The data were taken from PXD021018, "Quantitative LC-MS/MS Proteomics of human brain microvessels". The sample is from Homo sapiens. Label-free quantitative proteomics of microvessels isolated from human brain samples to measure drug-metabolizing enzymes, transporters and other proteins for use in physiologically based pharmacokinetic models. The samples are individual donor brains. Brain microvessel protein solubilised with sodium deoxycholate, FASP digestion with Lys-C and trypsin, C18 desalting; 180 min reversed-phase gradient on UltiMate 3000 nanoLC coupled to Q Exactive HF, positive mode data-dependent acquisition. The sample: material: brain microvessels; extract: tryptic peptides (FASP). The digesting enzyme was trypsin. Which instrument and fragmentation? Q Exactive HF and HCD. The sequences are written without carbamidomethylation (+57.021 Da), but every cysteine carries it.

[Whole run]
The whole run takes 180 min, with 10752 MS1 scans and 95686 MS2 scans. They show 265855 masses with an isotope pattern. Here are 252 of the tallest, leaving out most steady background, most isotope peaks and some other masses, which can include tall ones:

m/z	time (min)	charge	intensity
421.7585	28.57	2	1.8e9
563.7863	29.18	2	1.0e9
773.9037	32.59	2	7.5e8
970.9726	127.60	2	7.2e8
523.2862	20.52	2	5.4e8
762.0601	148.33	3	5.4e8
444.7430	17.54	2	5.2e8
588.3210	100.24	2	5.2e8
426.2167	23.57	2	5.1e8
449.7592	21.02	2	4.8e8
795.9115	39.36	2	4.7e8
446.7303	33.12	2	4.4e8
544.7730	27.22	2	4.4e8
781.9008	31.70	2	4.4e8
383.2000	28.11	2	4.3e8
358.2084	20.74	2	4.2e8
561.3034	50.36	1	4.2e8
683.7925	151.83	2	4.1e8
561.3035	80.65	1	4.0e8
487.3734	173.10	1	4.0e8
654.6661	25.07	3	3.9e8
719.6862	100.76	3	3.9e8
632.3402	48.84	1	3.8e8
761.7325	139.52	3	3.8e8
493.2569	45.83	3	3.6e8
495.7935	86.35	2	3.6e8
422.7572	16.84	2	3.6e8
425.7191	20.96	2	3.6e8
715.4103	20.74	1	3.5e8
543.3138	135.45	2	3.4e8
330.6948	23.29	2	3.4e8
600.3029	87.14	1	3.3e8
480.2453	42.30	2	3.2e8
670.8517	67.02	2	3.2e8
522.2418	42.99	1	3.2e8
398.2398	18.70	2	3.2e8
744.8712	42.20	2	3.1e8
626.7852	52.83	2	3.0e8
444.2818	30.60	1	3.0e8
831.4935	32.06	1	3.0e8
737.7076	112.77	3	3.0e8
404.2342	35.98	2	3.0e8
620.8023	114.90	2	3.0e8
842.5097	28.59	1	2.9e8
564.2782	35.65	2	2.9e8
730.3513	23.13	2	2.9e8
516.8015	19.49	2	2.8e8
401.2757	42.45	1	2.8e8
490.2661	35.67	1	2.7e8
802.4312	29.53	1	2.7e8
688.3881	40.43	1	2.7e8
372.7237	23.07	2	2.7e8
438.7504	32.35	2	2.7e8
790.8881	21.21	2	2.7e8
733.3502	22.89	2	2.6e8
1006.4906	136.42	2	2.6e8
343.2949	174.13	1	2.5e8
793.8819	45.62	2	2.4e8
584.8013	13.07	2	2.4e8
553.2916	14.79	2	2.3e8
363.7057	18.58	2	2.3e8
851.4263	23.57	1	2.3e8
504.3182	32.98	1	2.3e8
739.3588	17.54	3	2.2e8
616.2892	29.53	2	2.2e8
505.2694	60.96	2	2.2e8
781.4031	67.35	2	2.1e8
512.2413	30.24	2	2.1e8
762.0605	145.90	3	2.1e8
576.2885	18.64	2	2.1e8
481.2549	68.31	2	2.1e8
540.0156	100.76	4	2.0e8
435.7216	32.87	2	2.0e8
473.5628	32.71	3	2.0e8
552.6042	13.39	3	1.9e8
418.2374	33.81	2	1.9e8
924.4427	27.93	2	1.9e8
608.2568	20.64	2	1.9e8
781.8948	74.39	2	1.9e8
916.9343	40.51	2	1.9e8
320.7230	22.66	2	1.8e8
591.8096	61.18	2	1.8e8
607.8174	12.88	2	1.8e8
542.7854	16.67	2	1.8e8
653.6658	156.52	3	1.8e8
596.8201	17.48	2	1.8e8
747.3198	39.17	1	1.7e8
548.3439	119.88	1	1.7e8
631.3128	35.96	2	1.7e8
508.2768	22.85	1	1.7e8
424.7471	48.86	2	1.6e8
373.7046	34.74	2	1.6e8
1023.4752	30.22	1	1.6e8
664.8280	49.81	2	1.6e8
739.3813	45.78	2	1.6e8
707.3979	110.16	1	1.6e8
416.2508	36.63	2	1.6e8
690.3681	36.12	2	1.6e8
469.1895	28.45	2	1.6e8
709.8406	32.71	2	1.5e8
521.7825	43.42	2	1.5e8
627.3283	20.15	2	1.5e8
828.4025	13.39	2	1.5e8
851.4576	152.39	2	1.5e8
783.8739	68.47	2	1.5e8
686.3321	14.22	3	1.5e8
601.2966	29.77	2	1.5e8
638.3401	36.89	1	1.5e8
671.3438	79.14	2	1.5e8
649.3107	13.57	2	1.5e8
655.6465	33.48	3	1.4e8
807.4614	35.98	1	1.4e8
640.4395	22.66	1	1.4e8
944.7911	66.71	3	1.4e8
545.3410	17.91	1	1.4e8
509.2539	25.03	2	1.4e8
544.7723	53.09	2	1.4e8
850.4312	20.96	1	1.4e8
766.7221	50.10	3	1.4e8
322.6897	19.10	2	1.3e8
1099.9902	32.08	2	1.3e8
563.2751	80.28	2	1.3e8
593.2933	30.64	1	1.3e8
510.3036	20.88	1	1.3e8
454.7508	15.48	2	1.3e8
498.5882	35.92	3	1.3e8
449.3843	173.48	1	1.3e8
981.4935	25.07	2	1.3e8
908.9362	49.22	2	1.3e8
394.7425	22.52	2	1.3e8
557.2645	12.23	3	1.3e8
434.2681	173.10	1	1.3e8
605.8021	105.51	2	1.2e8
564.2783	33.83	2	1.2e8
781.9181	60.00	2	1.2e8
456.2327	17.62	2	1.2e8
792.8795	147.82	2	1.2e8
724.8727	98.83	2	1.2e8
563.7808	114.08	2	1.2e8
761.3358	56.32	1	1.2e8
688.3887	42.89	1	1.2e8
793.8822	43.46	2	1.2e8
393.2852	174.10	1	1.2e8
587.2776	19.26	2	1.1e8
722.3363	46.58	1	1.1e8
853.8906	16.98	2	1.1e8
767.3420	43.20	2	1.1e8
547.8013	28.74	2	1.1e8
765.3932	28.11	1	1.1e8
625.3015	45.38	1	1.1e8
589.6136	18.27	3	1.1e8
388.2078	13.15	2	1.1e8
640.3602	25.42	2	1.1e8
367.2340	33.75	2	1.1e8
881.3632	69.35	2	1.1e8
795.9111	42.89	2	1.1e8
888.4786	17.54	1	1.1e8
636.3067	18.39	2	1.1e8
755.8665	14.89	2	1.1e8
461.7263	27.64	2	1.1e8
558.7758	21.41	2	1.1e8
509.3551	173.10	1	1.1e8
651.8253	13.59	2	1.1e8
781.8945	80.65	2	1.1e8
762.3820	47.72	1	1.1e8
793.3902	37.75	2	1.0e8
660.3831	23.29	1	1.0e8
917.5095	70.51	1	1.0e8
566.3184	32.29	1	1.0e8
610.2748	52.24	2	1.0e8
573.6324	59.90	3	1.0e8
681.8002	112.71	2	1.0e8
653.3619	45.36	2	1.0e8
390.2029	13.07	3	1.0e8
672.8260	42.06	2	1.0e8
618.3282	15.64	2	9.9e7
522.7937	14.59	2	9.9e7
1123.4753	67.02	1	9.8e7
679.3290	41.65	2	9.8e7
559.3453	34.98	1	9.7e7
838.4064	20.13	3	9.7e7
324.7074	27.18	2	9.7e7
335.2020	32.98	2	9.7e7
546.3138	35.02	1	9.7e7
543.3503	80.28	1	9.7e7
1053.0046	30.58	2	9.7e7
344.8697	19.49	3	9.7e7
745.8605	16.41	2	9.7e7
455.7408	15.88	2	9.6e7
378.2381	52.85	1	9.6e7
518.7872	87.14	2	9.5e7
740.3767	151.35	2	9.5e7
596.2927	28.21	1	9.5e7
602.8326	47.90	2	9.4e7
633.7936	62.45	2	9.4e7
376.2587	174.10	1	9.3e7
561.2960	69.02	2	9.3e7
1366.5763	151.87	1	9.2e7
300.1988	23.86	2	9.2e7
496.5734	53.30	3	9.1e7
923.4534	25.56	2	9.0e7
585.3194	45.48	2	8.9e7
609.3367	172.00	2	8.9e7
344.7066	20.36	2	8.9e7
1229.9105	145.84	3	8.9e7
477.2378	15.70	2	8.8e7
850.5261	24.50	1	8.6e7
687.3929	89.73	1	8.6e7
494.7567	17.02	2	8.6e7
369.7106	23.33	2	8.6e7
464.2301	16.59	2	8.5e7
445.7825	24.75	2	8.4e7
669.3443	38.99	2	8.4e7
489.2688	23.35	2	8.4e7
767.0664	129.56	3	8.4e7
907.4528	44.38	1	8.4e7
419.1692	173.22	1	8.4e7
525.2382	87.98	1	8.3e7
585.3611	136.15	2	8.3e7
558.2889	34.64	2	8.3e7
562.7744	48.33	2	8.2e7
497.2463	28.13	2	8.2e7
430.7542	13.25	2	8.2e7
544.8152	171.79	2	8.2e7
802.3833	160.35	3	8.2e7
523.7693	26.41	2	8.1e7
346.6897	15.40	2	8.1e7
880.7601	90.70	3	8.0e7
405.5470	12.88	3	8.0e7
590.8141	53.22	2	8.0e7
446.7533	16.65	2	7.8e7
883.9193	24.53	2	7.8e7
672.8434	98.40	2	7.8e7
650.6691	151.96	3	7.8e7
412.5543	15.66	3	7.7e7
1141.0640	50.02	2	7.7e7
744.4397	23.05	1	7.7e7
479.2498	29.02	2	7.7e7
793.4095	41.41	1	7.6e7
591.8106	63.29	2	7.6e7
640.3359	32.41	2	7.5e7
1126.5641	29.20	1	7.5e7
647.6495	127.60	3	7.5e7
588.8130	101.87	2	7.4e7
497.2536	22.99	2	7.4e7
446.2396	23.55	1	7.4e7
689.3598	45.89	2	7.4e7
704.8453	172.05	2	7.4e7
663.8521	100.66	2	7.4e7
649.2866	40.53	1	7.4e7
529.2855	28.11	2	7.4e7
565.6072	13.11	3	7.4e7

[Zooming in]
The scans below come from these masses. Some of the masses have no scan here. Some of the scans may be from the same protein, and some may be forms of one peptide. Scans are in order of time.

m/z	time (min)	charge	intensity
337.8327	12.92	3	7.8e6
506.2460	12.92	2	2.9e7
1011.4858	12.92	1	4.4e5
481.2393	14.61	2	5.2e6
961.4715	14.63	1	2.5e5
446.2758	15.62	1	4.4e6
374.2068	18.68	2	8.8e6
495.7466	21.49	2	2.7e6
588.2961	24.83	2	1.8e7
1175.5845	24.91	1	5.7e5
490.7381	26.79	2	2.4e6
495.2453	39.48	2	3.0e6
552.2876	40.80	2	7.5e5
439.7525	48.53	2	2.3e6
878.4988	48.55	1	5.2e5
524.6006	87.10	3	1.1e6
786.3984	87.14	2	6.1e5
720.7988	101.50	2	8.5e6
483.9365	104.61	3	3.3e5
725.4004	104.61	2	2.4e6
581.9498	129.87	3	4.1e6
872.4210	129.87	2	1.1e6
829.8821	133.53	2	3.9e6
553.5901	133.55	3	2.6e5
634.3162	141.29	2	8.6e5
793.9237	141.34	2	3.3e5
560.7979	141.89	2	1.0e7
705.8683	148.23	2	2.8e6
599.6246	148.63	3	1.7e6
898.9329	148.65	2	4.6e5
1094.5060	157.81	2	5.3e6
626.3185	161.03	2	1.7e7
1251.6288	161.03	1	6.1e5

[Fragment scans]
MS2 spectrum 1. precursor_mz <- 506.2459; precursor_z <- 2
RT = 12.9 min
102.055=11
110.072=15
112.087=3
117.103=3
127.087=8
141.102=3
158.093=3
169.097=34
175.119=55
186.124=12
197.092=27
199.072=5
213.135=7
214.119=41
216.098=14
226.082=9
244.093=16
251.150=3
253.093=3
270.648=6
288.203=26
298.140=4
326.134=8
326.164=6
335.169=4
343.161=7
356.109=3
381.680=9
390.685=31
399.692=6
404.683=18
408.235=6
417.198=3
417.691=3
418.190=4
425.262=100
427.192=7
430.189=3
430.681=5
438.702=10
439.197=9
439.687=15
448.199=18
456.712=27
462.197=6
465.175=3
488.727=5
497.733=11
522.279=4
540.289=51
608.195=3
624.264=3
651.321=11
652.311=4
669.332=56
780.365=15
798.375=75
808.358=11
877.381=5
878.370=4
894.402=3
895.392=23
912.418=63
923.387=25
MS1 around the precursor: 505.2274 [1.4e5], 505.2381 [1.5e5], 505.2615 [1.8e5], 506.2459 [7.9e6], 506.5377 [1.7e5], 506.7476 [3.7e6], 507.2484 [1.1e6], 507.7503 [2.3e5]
Call: VNEEDHLR
Assignment confidence: confident
From: Creatine kinase B-type (CKB, P12277) (or a close relative)
Fragment matches:
  425.262 y3
  798.375 y6
  912.418 y7
  669.332 y5
  175.119 y1
  540.289 y4
  214.119 b2
  390.685 y6-H2O(2+)
  197.092 b2-NH3
  456.712 y7(2+)
  288.203 y2
  895.392 y7-NH3
  448.199 y7-NH3(2+)
  244.093 int. NE
  780.365 y6-H2O
  110.072 H immonium
  216.098 int. NE-CO
  186.124 a2
  651.321 y5-H2O
  497.733 parent-NH3(2+)
  102.055 E immonium
  226.082 int. NE-H2O
  326.134 b3-NH3
  343.161 b3
  408.235 y3-NH3
  326.164 y5-H2O(2+)
  399.692 y6(2+)
  270.648 y4(2+)
  652.311 y5-NH3
  522.279 y4-H2O
  335.169 y5(2+)
  894.402 y7-H2O
  251.150 int. HL
  253.093 int. DH
  158.093 y1-NH3
  112.087 R-NH3 immonium

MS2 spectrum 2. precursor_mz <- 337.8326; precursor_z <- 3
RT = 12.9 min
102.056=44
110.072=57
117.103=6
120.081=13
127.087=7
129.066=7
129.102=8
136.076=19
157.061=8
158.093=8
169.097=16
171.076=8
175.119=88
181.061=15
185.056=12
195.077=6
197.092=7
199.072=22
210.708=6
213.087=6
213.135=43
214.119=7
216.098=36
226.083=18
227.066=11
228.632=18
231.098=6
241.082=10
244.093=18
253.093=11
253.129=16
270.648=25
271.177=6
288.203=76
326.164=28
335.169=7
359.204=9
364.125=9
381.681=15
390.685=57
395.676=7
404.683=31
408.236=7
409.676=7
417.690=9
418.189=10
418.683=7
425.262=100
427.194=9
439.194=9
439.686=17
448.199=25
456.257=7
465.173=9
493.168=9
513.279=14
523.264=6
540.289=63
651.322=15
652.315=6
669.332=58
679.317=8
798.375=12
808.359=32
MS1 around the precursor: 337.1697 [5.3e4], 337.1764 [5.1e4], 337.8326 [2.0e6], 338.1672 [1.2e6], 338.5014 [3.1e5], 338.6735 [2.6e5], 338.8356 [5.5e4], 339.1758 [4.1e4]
The same neutral mass as scan 1, in a different charge state and at about the same time. Shared peaks include scan 1's y1, y2, y3, y4, y4(2+), y5, y5(2+) and y6.
Call: VNEEDHLR
Assignment confidence: confident
From: Creatine kinase B-type (CKB, P12277) (or a close relative)
Fragment matches:
  425.262 y3
  175.119 y1
  288.203 y2
  540.289 y4
  669.332 y5
  390.685 y6-H2O(2+)
  110.072 H immonium
  102.056 E immonium
  213.135 y3(2+)
  216.098 int. NE-CO
  326.164 y5-H2O(2+)
  270.648 y4(2+)
  448.199 y7-NH3(2+)
  244.093 int. NE
  226.083 int. NE-H2O
  651.322 y5-H2O
  798.375 y6
  253.093 int. DH
  158.093 y1-NH3
  197.092 b2-NH3
  214.119 b2
  335.169 y5(2+)
  408.236 y3-NH3
  523.264 y4-NH3
  271.177 y2-NH3

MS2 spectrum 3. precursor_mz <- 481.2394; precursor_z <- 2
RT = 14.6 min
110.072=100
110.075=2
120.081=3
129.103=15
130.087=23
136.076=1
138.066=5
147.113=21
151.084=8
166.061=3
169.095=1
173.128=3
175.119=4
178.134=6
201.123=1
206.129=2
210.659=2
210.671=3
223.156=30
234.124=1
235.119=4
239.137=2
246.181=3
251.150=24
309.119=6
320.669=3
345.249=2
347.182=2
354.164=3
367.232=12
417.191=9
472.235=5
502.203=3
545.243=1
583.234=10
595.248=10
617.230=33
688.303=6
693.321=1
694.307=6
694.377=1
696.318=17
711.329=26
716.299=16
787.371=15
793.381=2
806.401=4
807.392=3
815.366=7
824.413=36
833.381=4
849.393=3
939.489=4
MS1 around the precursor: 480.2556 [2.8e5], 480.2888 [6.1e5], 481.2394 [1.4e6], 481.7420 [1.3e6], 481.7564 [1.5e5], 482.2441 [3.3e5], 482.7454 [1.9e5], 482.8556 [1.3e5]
Call: HLNDDVVK, carrying a sodium ion in place of a proton (+21.982 Da) at an undetermined site
Assignment confidence: fairly confident
From: Caveolin-1 (CAV1, Q03135)
Fragment matches:
  110.072 H immonium
  824.413 y7
  617.230 b5
  223.156 a2
  711.329 y6
  251.150 b2
  130.087 y1-NH3
  147.113 y1
  716.299 b6
  787.371 a7
  129.103 y1-H2O
  815.366 b7
  309.119 b5(2+)
  694.307 y6-NH3
  688.303 a6
  472.235 parent-H2O(2+)
  806.401 y7-H2O
  246.181 y2
  807.392 y7-NH3
  502.203 b4
  347.182 b3-H2O
  345.249 y3
  693.321 y6-H2O

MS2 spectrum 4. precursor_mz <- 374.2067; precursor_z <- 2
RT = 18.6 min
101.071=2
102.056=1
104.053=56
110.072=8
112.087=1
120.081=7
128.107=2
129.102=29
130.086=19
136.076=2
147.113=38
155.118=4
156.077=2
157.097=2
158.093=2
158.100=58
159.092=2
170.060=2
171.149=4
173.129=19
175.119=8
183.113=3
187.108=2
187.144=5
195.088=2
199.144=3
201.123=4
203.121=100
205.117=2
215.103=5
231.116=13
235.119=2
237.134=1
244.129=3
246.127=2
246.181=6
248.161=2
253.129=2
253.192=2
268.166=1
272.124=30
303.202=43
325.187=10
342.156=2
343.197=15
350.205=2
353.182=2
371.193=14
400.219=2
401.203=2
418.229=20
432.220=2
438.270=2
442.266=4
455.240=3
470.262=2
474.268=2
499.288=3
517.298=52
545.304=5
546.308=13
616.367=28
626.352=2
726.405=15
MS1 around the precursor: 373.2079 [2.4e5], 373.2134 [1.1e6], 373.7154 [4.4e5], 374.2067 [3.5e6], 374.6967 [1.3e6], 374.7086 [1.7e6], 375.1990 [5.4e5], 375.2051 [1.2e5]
Call: MVVDGVK
Assignment confidence: confident
From: Creatine kinase B-type (CKB, P12277)
Fragment matches:
  203.121 a2
  104.053 M immonium
  517.298 y5
  303.202 y3
  147.113 y1
  272.124 int. VDG
  129.102 y1-H2O
  616.367 y6
  418.229 y4
  130.086 y1-NH3
  371.193 int. VVDG
  231.116 b2
  246.181 y2
  215.103 int. VD
  171.149 int. VV-CO
  499.288 y5-H2O
  199.144 int. VV
  400.219 y4-H2O
  157.097 int. GV
  187.108 int. VD-CO
  401.203 y4-NH3

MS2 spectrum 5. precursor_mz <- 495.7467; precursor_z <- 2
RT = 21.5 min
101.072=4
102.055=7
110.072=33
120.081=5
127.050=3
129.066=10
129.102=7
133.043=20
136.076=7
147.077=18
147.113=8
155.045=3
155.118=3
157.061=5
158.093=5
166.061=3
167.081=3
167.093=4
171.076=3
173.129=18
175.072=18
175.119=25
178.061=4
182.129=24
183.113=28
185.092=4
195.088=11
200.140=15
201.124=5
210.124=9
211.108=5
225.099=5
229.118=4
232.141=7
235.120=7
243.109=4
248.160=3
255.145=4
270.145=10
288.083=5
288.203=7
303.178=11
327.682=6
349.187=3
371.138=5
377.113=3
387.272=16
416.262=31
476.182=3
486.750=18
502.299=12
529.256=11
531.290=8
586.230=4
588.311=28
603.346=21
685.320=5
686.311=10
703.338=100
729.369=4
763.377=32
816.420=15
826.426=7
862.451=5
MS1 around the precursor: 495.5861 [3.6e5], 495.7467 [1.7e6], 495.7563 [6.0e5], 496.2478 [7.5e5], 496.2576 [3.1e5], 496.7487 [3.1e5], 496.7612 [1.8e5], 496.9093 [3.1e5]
Call: SSLDGDLAGR
Assignment confidence: confident
From: Creatine kinase B-type (CKB, P12277)
Fragment matches:
  703.338 y7
  416.262 y4
  588.311 y6
  183.113 int. SL-H2O
  175.119 y1
  173.129 int. SL-CO
  147.077 a2
  175.072 b2
  816.420 y8
  303.178 y3
  270.145 b3-H2O
  129.066 int. AG
  686.311 y7-NH3
  531.290 y5
  232.141 y2
  157.061 b2-H2O
  201.124 int. SL
  158.093 y1-NH3
  288.083 int. DGD
  229.118 int. LD
  101.072 int. AG-CO

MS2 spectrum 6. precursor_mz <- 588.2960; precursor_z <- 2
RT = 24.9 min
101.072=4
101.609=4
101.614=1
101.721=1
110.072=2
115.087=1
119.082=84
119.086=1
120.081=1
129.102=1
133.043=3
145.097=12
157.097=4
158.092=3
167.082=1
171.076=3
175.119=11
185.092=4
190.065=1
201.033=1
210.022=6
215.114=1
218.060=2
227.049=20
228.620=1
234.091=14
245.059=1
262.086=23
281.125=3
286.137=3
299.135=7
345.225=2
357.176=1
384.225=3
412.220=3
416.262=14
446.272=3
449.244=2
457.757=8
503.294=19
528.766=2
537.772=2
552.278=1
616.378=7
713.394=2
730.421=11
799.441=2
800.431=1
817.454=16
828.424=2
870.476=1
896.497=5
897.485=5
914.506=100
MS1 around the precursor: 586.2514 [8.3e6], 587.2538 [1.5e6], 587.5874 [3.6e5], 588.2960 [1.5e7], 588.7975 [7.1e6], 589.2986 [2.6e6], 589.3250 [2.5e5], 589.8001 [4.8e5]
Call: TCPSNLGTGLR
Assignment confidence: confident
From: Creatine kinase B-type (CKB, P12277) (or a close relative)
Fragment matches:
  914.506 y9
  262.086 b2
  503.294 y5
  817.454 y8
  234.091 a2
  730.421 y7
  175.119 y1
  457.757 y9(2+)
  616.378 y6
  299.135 int. PSN
  896.497 y9-H2O
  897.485 y9-NH3
  157.097 int. PS-CO
  185.092 int. PS
  133.043 C(cam) immonium
  281.125 int. PSN-H2O
  412.220 int. PSNL
  446.272 y4
  158.092 y1-NH3
  345.225 y3
  528.766 y10-H2O(2+)
  537.772 y10(2+)
  713.394 y7-NH3
  449.244 y9-NH3(2+)
  799.441 y8-H2O
  167.082 int. PS-H2O
  800.431 y8-NH3

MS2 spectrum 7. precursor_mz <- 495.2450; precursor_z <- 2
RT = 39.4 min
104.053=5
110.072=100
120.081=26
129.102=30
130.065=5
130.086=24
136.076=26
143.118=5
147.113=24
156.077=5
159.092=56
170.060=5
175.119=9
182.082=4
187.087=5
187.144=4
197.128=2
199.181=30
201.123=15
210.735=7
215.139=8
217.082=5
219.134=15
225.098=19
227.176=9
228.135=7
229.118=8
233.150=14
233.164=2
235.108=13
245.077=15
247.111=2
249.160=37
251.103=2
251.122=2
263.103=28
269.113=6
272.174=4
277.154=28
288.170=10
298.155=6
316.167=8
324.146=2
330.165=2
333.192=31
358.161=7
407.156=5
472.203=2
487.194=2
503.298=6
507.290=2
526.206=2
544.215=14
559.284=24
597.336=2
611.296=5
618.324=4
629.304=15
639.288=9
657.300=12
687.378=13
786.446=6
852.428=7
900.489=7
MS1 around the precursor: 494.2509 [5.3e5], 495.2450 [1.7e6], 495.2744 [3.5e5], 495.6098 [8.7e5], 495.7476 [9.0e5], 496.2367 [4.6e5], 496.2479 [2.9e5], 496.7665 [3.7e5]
Call: HSFDGIWK
Assignment confidence: confident
From: Caveolin-1 (CAV1, Q03135)
Fragment matches:
  110.072 H immonium
  159.092 W immonium
  333.192 y2
  129.102 y1-H2O
  263.103 int. FD
  120.081 F immonium
  147.113 y1
  130.086 y1-NH3
  225.098 b2
  629.304 a6
  544.215 b5
  235.108 int. SF
  657.300 b6
  639.288 b6-H2O
  316.167 y2-NH3
  852.428 y7
  503.298 y4
  407.156 int. SFDG
  618.324 y5
  487.194 b4
  526.206 b5-H2O

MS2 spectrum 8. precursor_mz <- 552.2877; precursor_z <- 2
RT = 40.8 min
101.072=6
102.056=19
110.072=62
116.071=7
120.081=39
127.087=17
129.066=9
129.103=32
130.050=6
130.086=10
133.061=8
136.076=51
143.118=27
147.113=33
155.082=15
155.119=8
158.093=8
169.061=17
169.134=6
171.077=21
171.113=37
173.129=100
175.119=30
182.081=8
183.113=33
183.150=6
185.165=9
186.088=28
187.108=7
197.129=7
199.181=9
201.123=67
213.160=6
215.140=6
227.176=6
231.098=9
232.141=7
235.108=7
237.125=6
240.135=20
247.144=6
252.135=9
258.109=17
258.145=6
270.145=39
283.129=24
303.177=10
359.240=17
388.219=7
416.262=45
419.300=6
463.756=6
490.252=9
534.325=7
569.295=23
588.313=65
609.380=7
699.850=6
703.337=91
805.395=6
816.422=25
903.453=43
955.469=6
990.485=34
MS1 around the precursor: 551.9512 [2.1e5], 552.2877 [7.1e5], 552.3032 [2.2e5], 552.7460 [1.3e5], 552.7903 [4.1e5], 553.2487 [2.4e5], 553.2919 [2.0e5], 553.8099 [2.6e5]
Against scan 5, this peptide measures about 113.08 Da heavier. Shared peaks include scan 5's y1, y2, y3, y4, y6, y7 and y8.
Call: LSSLDGDLAGR
Assignment confidence: confident
From: Creatine kinase B-type (CKB, P12277)
Fragment matches:
  173.129 a2
  703.337 y7
  201.123 b2
  588.313 y6
  416.262 y4
  903.453 y9
  270.145 b3-H2O
  990.485 y10
  183.113 b2-H2O
  175.119 y1
  816.422 y8
  303.177 y3
  129.066 int. AG
  158.093 y1-NH3
  232.141 y2
  101.072 int. AG-CO

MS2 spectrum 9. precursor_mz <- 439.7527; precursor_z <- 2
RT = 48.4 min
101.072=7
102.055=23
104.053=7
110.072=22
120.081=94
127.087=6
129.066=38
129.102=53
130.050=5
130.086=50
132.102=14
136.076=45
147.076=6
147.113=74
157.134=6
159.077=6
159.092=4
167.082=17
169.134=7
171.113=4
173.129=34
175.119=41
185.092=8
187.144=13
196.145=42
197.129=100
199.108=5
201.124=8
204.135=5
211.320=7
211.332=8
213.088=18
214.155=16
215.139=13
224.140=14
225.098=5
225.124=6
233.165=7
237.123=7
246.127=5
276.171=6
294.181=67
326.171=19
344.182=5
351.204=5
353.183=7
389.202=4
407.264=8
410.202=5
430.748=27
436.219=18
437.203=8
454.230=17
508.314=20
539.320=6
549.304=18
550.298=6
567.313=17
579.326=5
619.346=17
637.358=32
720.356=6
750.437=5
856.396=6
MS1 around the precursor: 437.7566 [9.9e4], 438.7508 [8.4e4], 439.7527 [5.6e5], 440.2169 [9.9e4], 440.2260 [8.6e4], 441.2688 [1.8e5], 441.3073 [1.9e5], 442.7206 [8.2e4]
Call: QIETLFK
Assignment confidence: confident
From: Creatine kinase B-type (CKB, P12277)
Fragment matches:
  197.129 int. TL-H2O
  120.081 F immonium
  147.113 y1
  294.181 y2
  129.102 y1-H2O
  130.086 y1-NH3
  637.358 y5
  430.748 parent-H2O(2+)
  102.055 E immonium
  508.314 y4
  326.171 int. IET-H2O
  454.230 b4-H2O
  567.313 b5-H2O
  619.346 y5-H2O
  214.155 a2
  224.140 b2-H2O
  187.144 int. TL-CO
  215.139 int. TL
  407.264 y3
  353.183 b3-H2O
  101.072 a1
  225.124 b2-NH3
  276.171 y2-H2O
  750.437 y6
  344.182 int. IET

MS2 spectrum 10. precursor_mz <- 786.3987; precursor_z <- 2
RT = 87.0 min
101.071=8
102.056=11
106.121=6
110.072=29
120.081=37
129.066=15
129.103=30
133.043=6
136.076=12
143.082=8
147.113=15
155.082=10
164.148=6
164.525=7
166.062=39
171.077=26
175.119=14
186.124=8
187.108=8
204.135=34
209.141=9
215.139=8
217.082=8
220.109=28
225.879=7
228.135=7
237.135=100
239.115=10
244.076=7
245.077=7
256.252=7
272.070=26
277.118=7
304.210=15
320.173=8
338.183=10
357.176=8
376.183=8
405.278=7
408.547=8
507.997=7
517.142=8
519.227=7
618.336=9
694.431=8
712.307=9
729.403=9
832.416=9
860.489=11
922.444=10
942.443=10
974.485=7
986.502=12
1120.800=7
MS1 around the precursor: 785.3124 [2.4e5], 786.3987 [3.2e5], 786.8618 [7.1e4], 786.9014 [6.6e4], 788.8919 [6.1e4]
Call: VHTVCDPLFEAVGK
Assignment confidence: fairly confident
From: Caveolin-1 (CAV1, Q03135)
Fragment matches:
  237.135 b2
  120.081 F immonium
  204.135 y2
  129.103 y1-H2O
  110.072 H immonium
  147.113 y1
  860.489 y8
  102.056 E immonium
  338.183 b3
  922.444 b8
  712.307 b6
  209.141 a2
  187.108 y2-NH3
  357.176 int. EAVG
  186.124 y2-H2O
  320.173 b3-H2O
  228.135 int. AVG
  133.043 C(cam) immonium

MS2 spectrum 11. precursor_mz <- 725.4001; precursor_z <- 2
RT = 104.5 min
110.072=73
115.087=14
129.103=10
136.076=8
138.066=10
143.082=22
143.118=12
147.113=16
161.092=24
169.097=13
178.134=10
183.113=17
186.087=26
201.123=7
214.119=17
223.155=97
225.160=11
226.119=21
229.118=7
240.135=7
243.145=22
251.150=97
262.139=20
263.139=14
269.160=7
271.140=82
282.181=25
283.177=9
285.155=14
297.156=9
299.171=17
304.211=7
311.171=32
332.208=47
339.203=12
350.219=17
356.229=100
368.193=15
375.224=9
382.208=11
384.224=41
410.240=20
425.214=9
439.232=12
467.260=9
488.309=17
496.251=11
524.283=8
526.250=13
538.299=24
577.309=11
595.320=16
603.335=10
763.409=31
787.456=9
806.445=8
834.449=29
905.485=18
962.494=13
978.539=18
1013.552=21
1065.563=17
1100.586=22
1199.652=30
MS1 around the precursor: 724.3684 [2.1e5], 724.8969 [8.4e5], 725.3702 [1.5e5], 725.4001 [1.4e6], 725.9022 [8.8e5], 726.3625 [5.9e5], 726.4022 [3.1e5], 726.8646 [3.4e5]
Call: HLVSPEALDLLDK
Assignment confidence: confident
From: Casein kinase II subunit alpha' (CSNK2A2, P19784)
Fragment matches:
  223.155 a2
  251.150 b2
  110.072 H immonium
  332.208 b3-H2O
  1199.652 y11
  538.299 b10(2+)
  1100.586 y10
  1013.552 y9
  262.139 y2
  350.219 b3
  488.309 y4
  147.113 y1
  962.494 b9
  526.250 int. PEALD
  129.103 y1-H2O
  603.335 y5
  787.456 y7
  375.224 y3

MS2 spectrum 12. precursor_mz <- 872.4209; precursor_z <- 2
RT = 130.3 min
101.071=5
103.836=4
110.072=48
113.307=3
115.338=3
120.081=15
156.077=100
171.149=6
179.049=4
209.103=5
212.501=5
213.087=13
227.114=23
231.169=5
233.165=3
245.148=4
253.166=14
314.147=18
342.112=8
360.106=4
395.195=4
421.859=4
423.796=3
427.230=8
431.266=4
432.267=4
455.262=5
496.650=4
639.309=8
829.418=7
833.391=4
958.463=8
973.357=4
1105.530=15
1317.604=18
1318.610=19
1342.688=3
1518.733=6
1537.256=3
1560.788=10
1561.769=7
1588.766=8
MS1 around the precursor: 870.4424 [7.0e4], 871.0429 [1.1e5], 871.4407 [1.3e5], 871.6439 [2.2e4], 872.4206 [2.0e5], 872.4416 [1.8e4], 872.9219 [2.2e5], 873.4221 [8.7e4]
Call: LRFPAEDEFPDLSAH
Assignment confidence: confident
From: Creatine kinase B-type (CKB, P12277)
Fragment matches:
  156.077 y1
  110.072 H immonium
  227.114 y2
  1318.610 b11 M+1
  1317.604 b11
  314.147 y3
  1105.530 b9
  120.081 F immonium
  253.166 b2-NH3
  213.087 int. PD
  958.463 b8
  427.230 y4
  1588.766 b14
  639.309 y6
  829.418 b7
  209.103 y2-H2O

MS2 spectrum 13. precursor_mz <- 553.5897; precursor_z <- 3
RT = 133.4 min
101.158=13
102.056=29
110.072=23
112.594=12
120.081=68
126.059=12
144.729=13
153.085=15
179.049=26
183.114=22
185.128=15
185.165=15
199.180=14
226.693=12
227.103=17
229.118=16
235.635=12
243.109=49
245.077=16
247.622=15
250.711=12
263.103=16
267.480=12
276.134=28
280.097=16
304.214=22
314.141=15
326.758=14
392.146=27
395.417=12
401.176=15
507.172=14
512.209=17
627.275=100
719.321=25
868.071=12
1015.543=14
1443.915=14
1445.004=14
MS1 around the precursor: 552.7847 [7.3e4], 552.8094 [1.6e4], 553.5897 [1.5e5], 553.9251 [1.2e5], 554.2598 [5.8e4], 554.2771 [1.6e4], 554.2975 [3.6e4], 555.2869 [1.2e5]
Call: IDFEDVIAEPEGTHS
Assignment confidence: fairly confident
From: Caveolin-1 (CAV1, Q03135)
Fragment matches:
  627.275 y6
  120.081 F immonium
  243.109 y2
  102.056 E immonium
  392.146 int. DFE
  719.321 b6
  110.072 H immonium
  227.103 int. EP
  512.209 y5-H2O
  229.118 b2
  245.077 int. ED
  263.103 int. DF
  314.141 y6(2+)
  185.128 int. IA
  401.176 y4
  507.172 int. DFED

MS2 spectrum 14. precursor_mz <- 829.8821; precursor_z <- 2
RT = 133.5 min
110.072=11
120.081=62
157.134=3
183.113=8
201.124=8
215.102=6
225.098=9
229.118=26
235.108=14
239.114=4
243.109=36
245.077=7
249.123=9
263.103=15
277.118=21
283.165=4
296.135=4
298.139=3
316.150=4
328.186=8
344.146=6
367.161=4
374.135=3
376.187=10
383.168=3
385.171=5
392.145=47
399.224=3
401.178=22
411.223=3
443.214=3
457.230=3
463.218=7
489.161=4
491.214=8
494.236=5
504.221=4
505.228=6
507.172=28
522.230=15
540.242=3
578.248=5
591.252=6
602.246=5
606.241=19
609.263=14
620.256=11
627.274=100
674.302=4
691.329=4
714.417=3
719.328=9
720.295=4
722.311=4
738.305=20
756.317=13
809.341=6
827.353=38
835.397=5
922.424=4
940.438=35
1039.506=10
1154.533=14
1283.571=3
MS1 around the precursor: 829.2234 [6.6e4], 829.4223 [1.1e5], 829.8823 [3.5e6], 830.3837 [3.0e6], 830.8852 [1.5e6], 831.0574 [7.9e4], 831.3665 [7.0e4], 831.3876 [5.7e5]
The same neutral mass as scan 13, in a different charge state and at about the same time. Recurring here: that scan's b2, b6, y2, y4 and y6.
Call: IDFEDVIAEPEGTHS
Assignment confidence: confident
From: Caveolin-1 (CAV1, Q03135)
Fragment matches:
  627.274 y6
  120.081 F immonium
  392.145 int. DFE
  827.353 y8
  243.109 y2
  940.438 y9
  507.172 int. DFED
  229.118 b2
  401.178 y4
  277.118 int. FE
  738.305 y7-H2O
  263.103 int. DF
  522.230 int. PEGTH
  609.263 y6-H2O
  235.108 int. DF-CO
  1154.533 y11
  756.317 y7
  110.072 H immonium
  620.256 b5
  376.187 b3
  1039.506 y10
  225.098 y2-H2O
  249.123 int. FE-CO
  719.328 b6
  201.124 a2
  328.186 int. DVI
  491.214 int. FEDV
  245.077 int. ED
  505.228 b4
  809.341 y8-H2O
  344.146 int. EDV
  215.102 int. DV
  602.246 b5-H2O
  385.171 int. PEGT
  922.424 y9-H2O
  239.114 int. TH
  691.329 a6
  296.135 int. GTH
  298.139 int. AEP
  383.168 y4-H2O
  399.224 int. DVIA
  374.135 int. DFE-H2O
  1283.571 y12
  411.223 int. IAEP
  457.230 int. EDVI

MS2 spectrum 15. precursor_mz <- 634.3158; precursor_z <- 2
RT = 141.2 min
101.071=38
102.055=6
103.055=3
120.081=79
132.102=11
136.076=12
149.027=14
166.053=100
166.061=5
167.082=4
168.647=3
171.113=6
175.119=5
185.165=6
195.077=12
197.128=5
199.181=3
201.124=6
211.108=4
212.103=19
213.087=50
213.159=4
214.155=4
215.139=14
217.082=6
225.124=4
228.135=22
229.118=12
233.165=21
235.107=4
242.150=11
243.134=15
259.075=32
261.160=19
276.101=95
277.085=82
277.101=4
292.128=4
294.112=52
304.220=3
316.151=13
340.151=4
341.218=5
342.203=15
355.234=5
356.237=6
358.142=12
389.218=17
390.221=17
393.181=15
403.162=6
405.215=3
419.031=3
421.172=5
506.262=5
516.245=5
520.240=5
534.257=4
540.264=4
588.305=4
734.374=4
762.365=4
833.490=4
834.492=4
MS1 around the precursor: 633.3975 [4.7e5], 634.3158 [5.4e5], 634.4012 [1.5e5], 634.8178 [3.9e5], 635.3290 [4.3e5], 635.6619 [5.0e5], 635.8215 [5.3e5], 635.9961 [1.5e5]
Call: LGFSEVELVQM(ox)
Assignment confidence: confident
From: Creatine kinase B-type (CKB, P12277)
Fragment matches:
  166.053 y1
  276.101 y2-H2O
  277.085 y2-NH3
  120.081 F immonium
  294.112 y2
  101.071 Q immonium
  342.203 int. VEL
  393.181 y3
  316.151 int. SEV
  102.055 E immonium
  171.113 b2
  341.218 int. LVQ
  421.172 int. GFSE
  506.262 y4
  516.245 b5-H2O
  762.365 b7
  534.257 b5
  292.128 int. GFS
  734.374 y6
  405.215 b4

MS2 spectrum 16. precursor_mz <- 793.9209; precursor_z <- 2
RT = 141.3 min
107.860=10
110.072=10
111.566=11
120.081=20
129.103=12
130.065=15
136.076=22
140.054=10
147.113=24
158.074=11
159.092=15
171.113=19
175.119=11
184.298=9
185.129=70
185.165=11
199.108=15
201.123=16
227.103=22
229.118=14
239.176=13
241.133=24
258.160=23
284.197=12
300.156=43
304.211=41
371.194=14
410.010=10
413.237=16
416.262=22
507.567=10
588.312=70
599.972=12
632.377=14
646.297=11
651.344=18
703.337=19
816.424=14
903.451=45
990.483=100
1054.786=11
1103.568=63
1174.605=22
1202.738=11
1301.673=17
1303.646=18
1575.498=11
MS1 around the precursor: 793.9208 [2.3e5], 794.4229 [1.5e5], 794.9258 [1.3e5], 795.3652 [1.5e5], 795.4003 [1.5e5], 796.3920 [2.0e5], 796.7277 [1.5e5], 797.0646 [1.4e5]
Against scan 8, this peptide measures about 483.27 Da heavier. The peaks in common include scan 8's y1, y4, y6, y7, y8, y9 and y10.
Call: LAVEALSSLDGDLAGR
Assignment confidence: confident
From: Creatine kinase B-type (CKB, P12277)
Fragment matches:
  990.483 y10
  185.129 b2
  588.312 y6
  1103.568 y11
  903.451 y9
  300.156 int. AVE
  1174.605 y12
  416.262 y4
  703.337 y7
  171.113 int. AV
  1303.646 y13
  413.237 b4
  201.123 int. LS
  816.424 y8
  229.118 int. VE
  371.194 int. AVEA
  284.197 b3
  175.119 y1

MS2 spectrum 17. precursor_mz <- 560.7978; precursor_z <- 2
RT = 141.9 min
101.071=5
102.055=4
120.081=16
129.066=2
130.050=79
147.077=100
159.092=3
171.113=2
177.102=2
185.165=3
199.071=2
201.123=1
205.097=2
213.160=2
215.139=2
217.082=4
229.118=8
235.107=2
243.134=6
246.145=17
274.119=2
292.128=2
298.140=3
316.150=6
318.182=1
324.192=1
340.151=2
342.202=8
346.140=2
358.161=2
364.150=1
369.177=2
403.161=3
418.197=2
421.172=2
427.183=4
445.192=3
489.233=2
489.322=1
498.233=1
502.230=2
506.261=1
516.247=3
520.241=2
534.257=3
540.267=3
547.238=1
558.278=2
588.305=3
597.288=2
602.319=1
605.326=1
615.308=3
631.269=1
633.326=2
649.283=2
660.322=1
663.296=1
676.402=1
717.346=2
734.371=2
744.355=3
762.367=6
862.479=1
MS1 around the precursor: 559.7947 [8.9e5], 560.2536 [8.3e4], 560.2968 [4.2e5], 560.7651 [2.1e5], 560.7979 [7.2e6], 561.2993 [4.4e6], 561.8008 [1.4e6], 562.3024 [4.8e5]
Against scan 15, the neutral mass is about 147.04 Da lighter. Recurring here: scan 15's b2, b5 and b7. Shifted by that mass: scan 15's y2 to 147.077 (y1 here), y3 to 246.145 (y2 here).
Call: LGFSEVELVQ
Assignment confidence: confident
From: Creatine kinase B-type (CKB, P12277)
Fragment matches:
  147.077 y1
  130.050 y1-NH3
  246.145 y2
  120.081 F immonium
  229.118 y2-NH3
  342.202 y3-NH3
  243.134 int. EL
  762.367 b7
  316.150 int. SEV
  101.071 Q immonium
  217.082 int. SE
  102.055 E immonium
  516.247 b5-H2O
  744.355 b7-H2O
  298.140 int. SEV-H2O
  445.192 int. SEVE
  615.308 b6-H2O
  534.257 b5
  185.165 int. LV-CO
  213.160 int. LV
  215.139 int. EL-CO
  421.172 int. GFSE
  633.326 b6
  358.161 int. EVE
  129.066 y1-H2O
  274.119 int. GFS-H2O
  171.113 b2
  199.071 int. SE-H2O
  734.371 a7
  235.107 int. FS
  346.140 int. FSE-H2O
  292.128 int. GFS
  340.151 int. EVE-H2O
  205.097 int. GF
  177.102 int. GF-CO
  506.261 a5
  364.150 int. FSE
  605.326 a6
  318.182 b3

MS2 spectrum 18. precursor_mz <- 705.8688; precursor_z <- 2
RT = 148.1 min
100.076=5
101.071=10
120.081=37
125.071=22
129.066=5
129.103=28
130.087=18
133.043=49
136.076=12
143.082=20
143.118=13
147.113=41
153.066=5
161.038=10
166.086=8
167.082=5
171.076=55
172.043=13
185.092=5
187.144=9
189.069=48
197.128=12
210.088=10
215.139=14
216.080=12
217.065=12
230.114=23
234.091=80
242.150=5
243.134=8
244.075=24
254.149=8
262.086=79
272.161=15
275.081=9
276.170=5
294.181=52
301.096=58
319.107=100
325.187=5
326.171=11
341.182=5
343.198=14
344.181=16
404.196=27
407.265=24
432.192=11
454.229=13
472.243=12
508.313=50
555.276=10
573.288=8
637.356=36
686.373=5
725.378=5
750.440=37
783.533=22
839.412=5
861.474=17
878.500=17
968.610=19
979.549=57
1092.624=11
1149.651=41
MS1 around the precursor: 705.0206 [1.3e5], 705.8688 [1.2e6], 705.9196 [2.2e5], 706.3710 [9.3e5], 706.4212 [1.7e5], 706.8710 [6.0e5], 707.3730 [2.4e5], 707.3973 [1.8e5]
Relative to scan 9, the neutral mass is about 532.23 Da heavier. Shared peaks include that scan's y1, y2, y3, y4, y5 and y6.
Call: CTGLTQIETLFK
Assignment confidence: confident
From: Creatine kinase B-type (CKB, P12277)
Fragment matches:
  319.107 b3
  234.091 a2
  262.086 b2
  301.096 b3-H2O
  979.549 y8
  294.181 y2
  508.313 y4
  133.043 a1
  1149.651 y10
  147.113 y1
  750.440 y6
  120.081 F immonium
  637.356 y5
  129.103 y1-H2O
  404.196 a4
  244.075 b2-H2O
  407.265 y3
  230.114 int. TQ
  130.087 y1-NH3
  861.474 y7-NH3
  878.500 y7
  344.181 int. IET
  272.161 int. TGL
  343.198 int. LTQ
  215.139 int. LT
  472.243 int. TQIE
  197.128 int. LT-H2O
  1092.624 y9
  432.192 b4
  326.171 int. IET-H2O
  101.071 Q immonium
  187.144 int. LT-CO
  243.134 int. IE
  254.149 int. TGL-H2O
  242.150 int. QI
  325.187 int. LTQ-H2O
  276.170 y2-H2O

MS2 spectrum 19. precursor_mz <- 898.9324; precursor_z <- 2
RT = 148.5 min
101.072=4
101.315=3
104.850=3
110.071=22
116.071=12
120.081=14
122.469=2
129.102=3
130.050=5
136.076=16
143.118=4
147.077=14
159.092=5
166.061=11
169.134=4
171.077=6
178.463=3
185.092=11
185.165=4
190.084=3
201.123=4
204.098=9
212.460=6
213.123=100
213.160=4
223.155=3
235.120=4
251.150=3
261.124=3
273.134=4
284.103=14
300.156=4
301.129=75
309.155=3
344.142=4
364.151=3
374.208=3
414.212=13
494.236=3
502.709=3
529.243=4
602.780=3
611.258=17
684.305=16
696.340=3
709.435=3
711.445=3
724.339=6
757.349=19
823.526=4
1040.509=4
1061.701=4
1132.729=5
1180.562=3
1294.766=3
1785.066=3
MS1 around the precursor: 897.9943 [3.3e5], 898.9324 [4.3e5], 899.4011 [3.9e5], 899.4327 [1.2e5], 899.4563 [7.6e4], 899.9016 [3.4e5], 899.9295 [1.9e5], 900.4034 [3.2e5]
Call: YHIDLDPHFNDILGQ
Assignment confidence: confident
From: Casein kinase II subunit alpha' (CSNK2A2, P19784)
Fragment matches:
  301.129 b2
  110.071 H immonium
  757.349 b6
  611.258 int. PHFND
  684.305 b11(2+)
  136.076 Y immonium
  147.077 y1
  120.081 F immonium
  414.212 b3
  204.098 y2
  724.339 int. PHFNDI
  130.050 y1-NH3
  273.134 a2
  101.072 Q immonium
  344.142 int. DLD
  300.156 y3-NH3
  1040.509 y9
  235.120 int. PH
  529.243 b4
  223.155 int. HI-CO
  251.150 int. HI

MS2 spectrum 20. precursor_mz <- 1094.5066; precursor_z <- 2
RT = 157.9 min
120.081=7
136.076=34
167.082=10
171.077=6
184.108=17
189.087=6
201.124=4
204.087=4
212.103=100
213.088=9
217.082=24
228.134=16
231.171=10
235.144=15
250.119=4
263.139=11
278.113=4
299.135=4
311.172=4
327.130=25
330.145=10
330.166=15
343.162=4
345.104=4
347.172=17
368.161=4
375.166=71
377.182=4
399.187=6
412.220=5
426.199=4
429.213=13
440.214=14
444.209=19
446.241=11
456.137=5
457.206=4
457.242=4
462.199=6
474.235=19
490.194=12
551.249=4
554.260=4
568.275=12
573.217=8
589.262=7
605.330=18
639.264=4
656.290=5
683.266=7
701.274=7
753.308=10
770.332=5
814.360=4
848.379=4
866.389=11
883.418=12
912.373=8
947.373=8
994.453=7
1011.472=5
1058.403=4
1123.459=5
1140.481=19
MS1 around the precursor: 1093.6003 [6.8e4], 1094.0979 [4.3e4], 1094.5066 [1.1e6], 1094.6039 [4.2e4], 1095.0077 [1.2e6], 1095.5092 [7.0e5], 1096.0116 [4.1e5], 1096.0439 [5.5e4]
Call: TDLNPDNLQGGDDLDPNYVL
Assignment confidence: fairly confident
From: Creatine kinase B-type (CKB, P12277)
Fragment matches:
  375.166 int. PNY
  136.076 Y immonium
  327.130 int. NPD
  217.082 b2
  444.209 b4
  474.235 int. PNYV
  605.330 y5
  330.166 b3
  440.214 int. DLNP
  883.418 b8
  568.275 int. PDNLQ
  490.194 int. DPNY
  866.389 b8-NH3
  753.308 b7-NH3
  231.171 y2
  994.453 b9-NH3
  189.087 a2
  1011.472 b9
  656.290 b6
  770.332 b7
  426.199 b4-H2O
  343.162 int. DLN
  377.182 int. NYV
  639.264 b6-NH3
  345.104 int. GGDD

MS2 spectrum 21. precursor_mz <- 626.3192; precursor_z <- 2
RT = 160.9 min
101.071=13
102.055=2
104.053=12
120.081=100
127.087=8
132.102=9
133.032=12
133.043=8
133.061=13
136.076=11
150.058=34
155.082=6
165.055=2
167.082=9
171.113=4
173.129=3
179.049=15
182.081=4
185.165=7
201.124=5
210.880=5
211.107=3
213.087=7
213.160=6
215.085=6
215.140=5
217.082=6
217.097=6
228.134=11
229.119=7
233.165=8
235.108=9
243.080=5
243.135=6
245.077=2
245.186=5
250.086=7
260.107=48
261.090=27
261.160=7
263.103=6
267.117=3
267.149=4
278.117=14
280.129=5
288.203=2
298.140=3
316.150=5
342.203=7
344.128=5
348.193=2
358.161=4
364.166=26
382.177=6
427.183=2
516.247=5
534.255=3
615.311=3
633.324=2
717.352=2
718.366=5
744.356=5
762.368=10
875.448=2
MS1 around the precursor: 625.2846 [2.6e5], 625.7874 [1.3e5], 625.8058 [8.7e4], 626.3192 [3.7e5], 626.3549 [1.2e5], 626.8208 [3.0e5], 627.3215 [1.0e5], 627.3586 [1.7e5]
Compared with scan 15, this peptide measures about 15.99 Da lighter. Shared peaks include scan 15's b2, b5 and b7. Shifted by that mass: that scan's y1 to 150.058, y2 to 278.117.
Call: LGFSEVELVQM
Assignment confidence: confident
From: Creatine kinase B-type (CKB, P12277)
Fragment matches:
  120.081 F immonium
  260.107 y2-H2O
  150.058 y1
  261.090 y2-NH3
  278.117 y2
  101.071 Q immonium
  104.053 M immonium
  762.368 b7
  342.203 int. VEL
  316.150 int. SEV
  744.356 b7-H2O
  516.247 b5-H2O
  358.161 int. EVE
  171.113 b2
  298.140 int. SEV-H2O
  534.255 b5
  615.311 b6-H2O
  875.448 b8
  633.324 b6
  102.055 E immonium

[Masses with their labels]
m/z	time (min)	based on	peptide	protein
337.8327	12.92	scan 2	VNEEDHLR	CKB (or a close relative)
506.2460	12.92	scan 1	VNEEDHLR	CKB (or a close relative)
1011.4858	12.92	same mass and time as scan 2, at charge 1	VNEEDHLR	CKB (or a close relative)
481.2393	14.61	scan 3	HLNDDVVK plus a sodium ion in place of a proton (+21.982 Da), site not determined	CAV1
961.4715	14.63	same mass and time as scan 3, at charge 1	HLNDDVVK plus a sodium ion in place of a proton (+21.982 Da), site not determined	CAV1
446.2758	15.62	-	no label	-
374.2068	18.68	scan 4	MVVDGVK	CKB
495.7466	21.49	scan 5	SSLDGDLAGR	CKB
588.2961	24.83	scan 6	TCPSNLGTGLR	CKB (or a close relative)
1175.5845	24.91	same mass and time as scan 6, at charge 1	TCPSNLGTGLR	CKB (or a close relative)
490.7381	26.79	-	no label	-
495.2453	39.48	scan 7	HSFDGIWK	CAV1
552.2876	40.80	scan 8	LSSLDGDLAGR	CKB
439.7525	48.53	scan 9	QIETLFK	CKB
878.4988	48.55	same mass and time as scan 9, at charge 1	QIETLFK	CKB
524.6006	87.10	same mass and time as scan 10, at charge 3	VHTVCDPLFEAVGK	CAV1
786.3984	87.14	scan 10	VHTVCDPLFEAVGK	CAV1
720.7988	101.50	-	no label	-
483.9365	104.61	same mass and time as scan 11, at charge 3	HLVSPEALDLLDK	CSNK2A2
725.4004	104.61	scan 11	HLVSPEALDLLDK	CSNK2A2
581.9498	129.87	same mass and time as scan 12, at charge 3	LRFPAEDEFPDLSAH	CKB
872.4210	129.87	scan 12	LRFPAEDEFPDLSAH	CKB
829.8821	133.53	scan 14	IDFEDVIAEPEGTHS	CAV1
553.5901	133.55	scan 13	IDFEDVIAEPEGTHS	CAV1
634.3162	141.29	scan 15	LGFSEVELVQM(ox)	CKB
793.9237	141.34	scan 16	LAVEALSSLDGDLAGR	CKB
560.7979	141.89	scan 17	LGFSEVELVQ	CKB
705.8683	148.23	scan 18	CTGLTQIETLFK	CKB
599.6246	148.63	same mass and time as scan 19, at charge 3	YHIDLDPHFNDILGQ	CSNK2A2
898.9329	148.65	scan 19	YHIDLDPHFNDILGQ	CSNK2A2
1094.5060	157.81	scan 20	TDLNPDNLQGGDDLDPNYVL	CKB
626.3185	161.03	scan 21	LGFSEVELVQM	CKB
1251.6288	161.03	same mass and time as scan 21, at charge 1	LGFSEVELVQM	CKB

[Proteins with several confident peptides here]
- Scans 1, 2, 4, 5, 6, 8, 9, 12, 15, 16, 17, 18, 20 and 21: 12 peptides of Creatine kinase B-type (CKB, P12277). These scans cover residues 12-26, 108-127, 157-172, 229-236, 254-265, 282-292 and 342-358 of its 381 residues. 2 of the peptides could also come from a close relative.
- Scans 3, 7, 10, 13 and 14: 4 peptides of Caveolin-1 (CAV1, Q03135). These scans cover residues 58-86 and 152-165 of its 178 residues.
- Scans 11 and 19: 2 peptides of Casein kinase II subunit alpha' (CSNK2A2, P19784). These scans cover residues 262-276 and 292-304 of its 350 residues.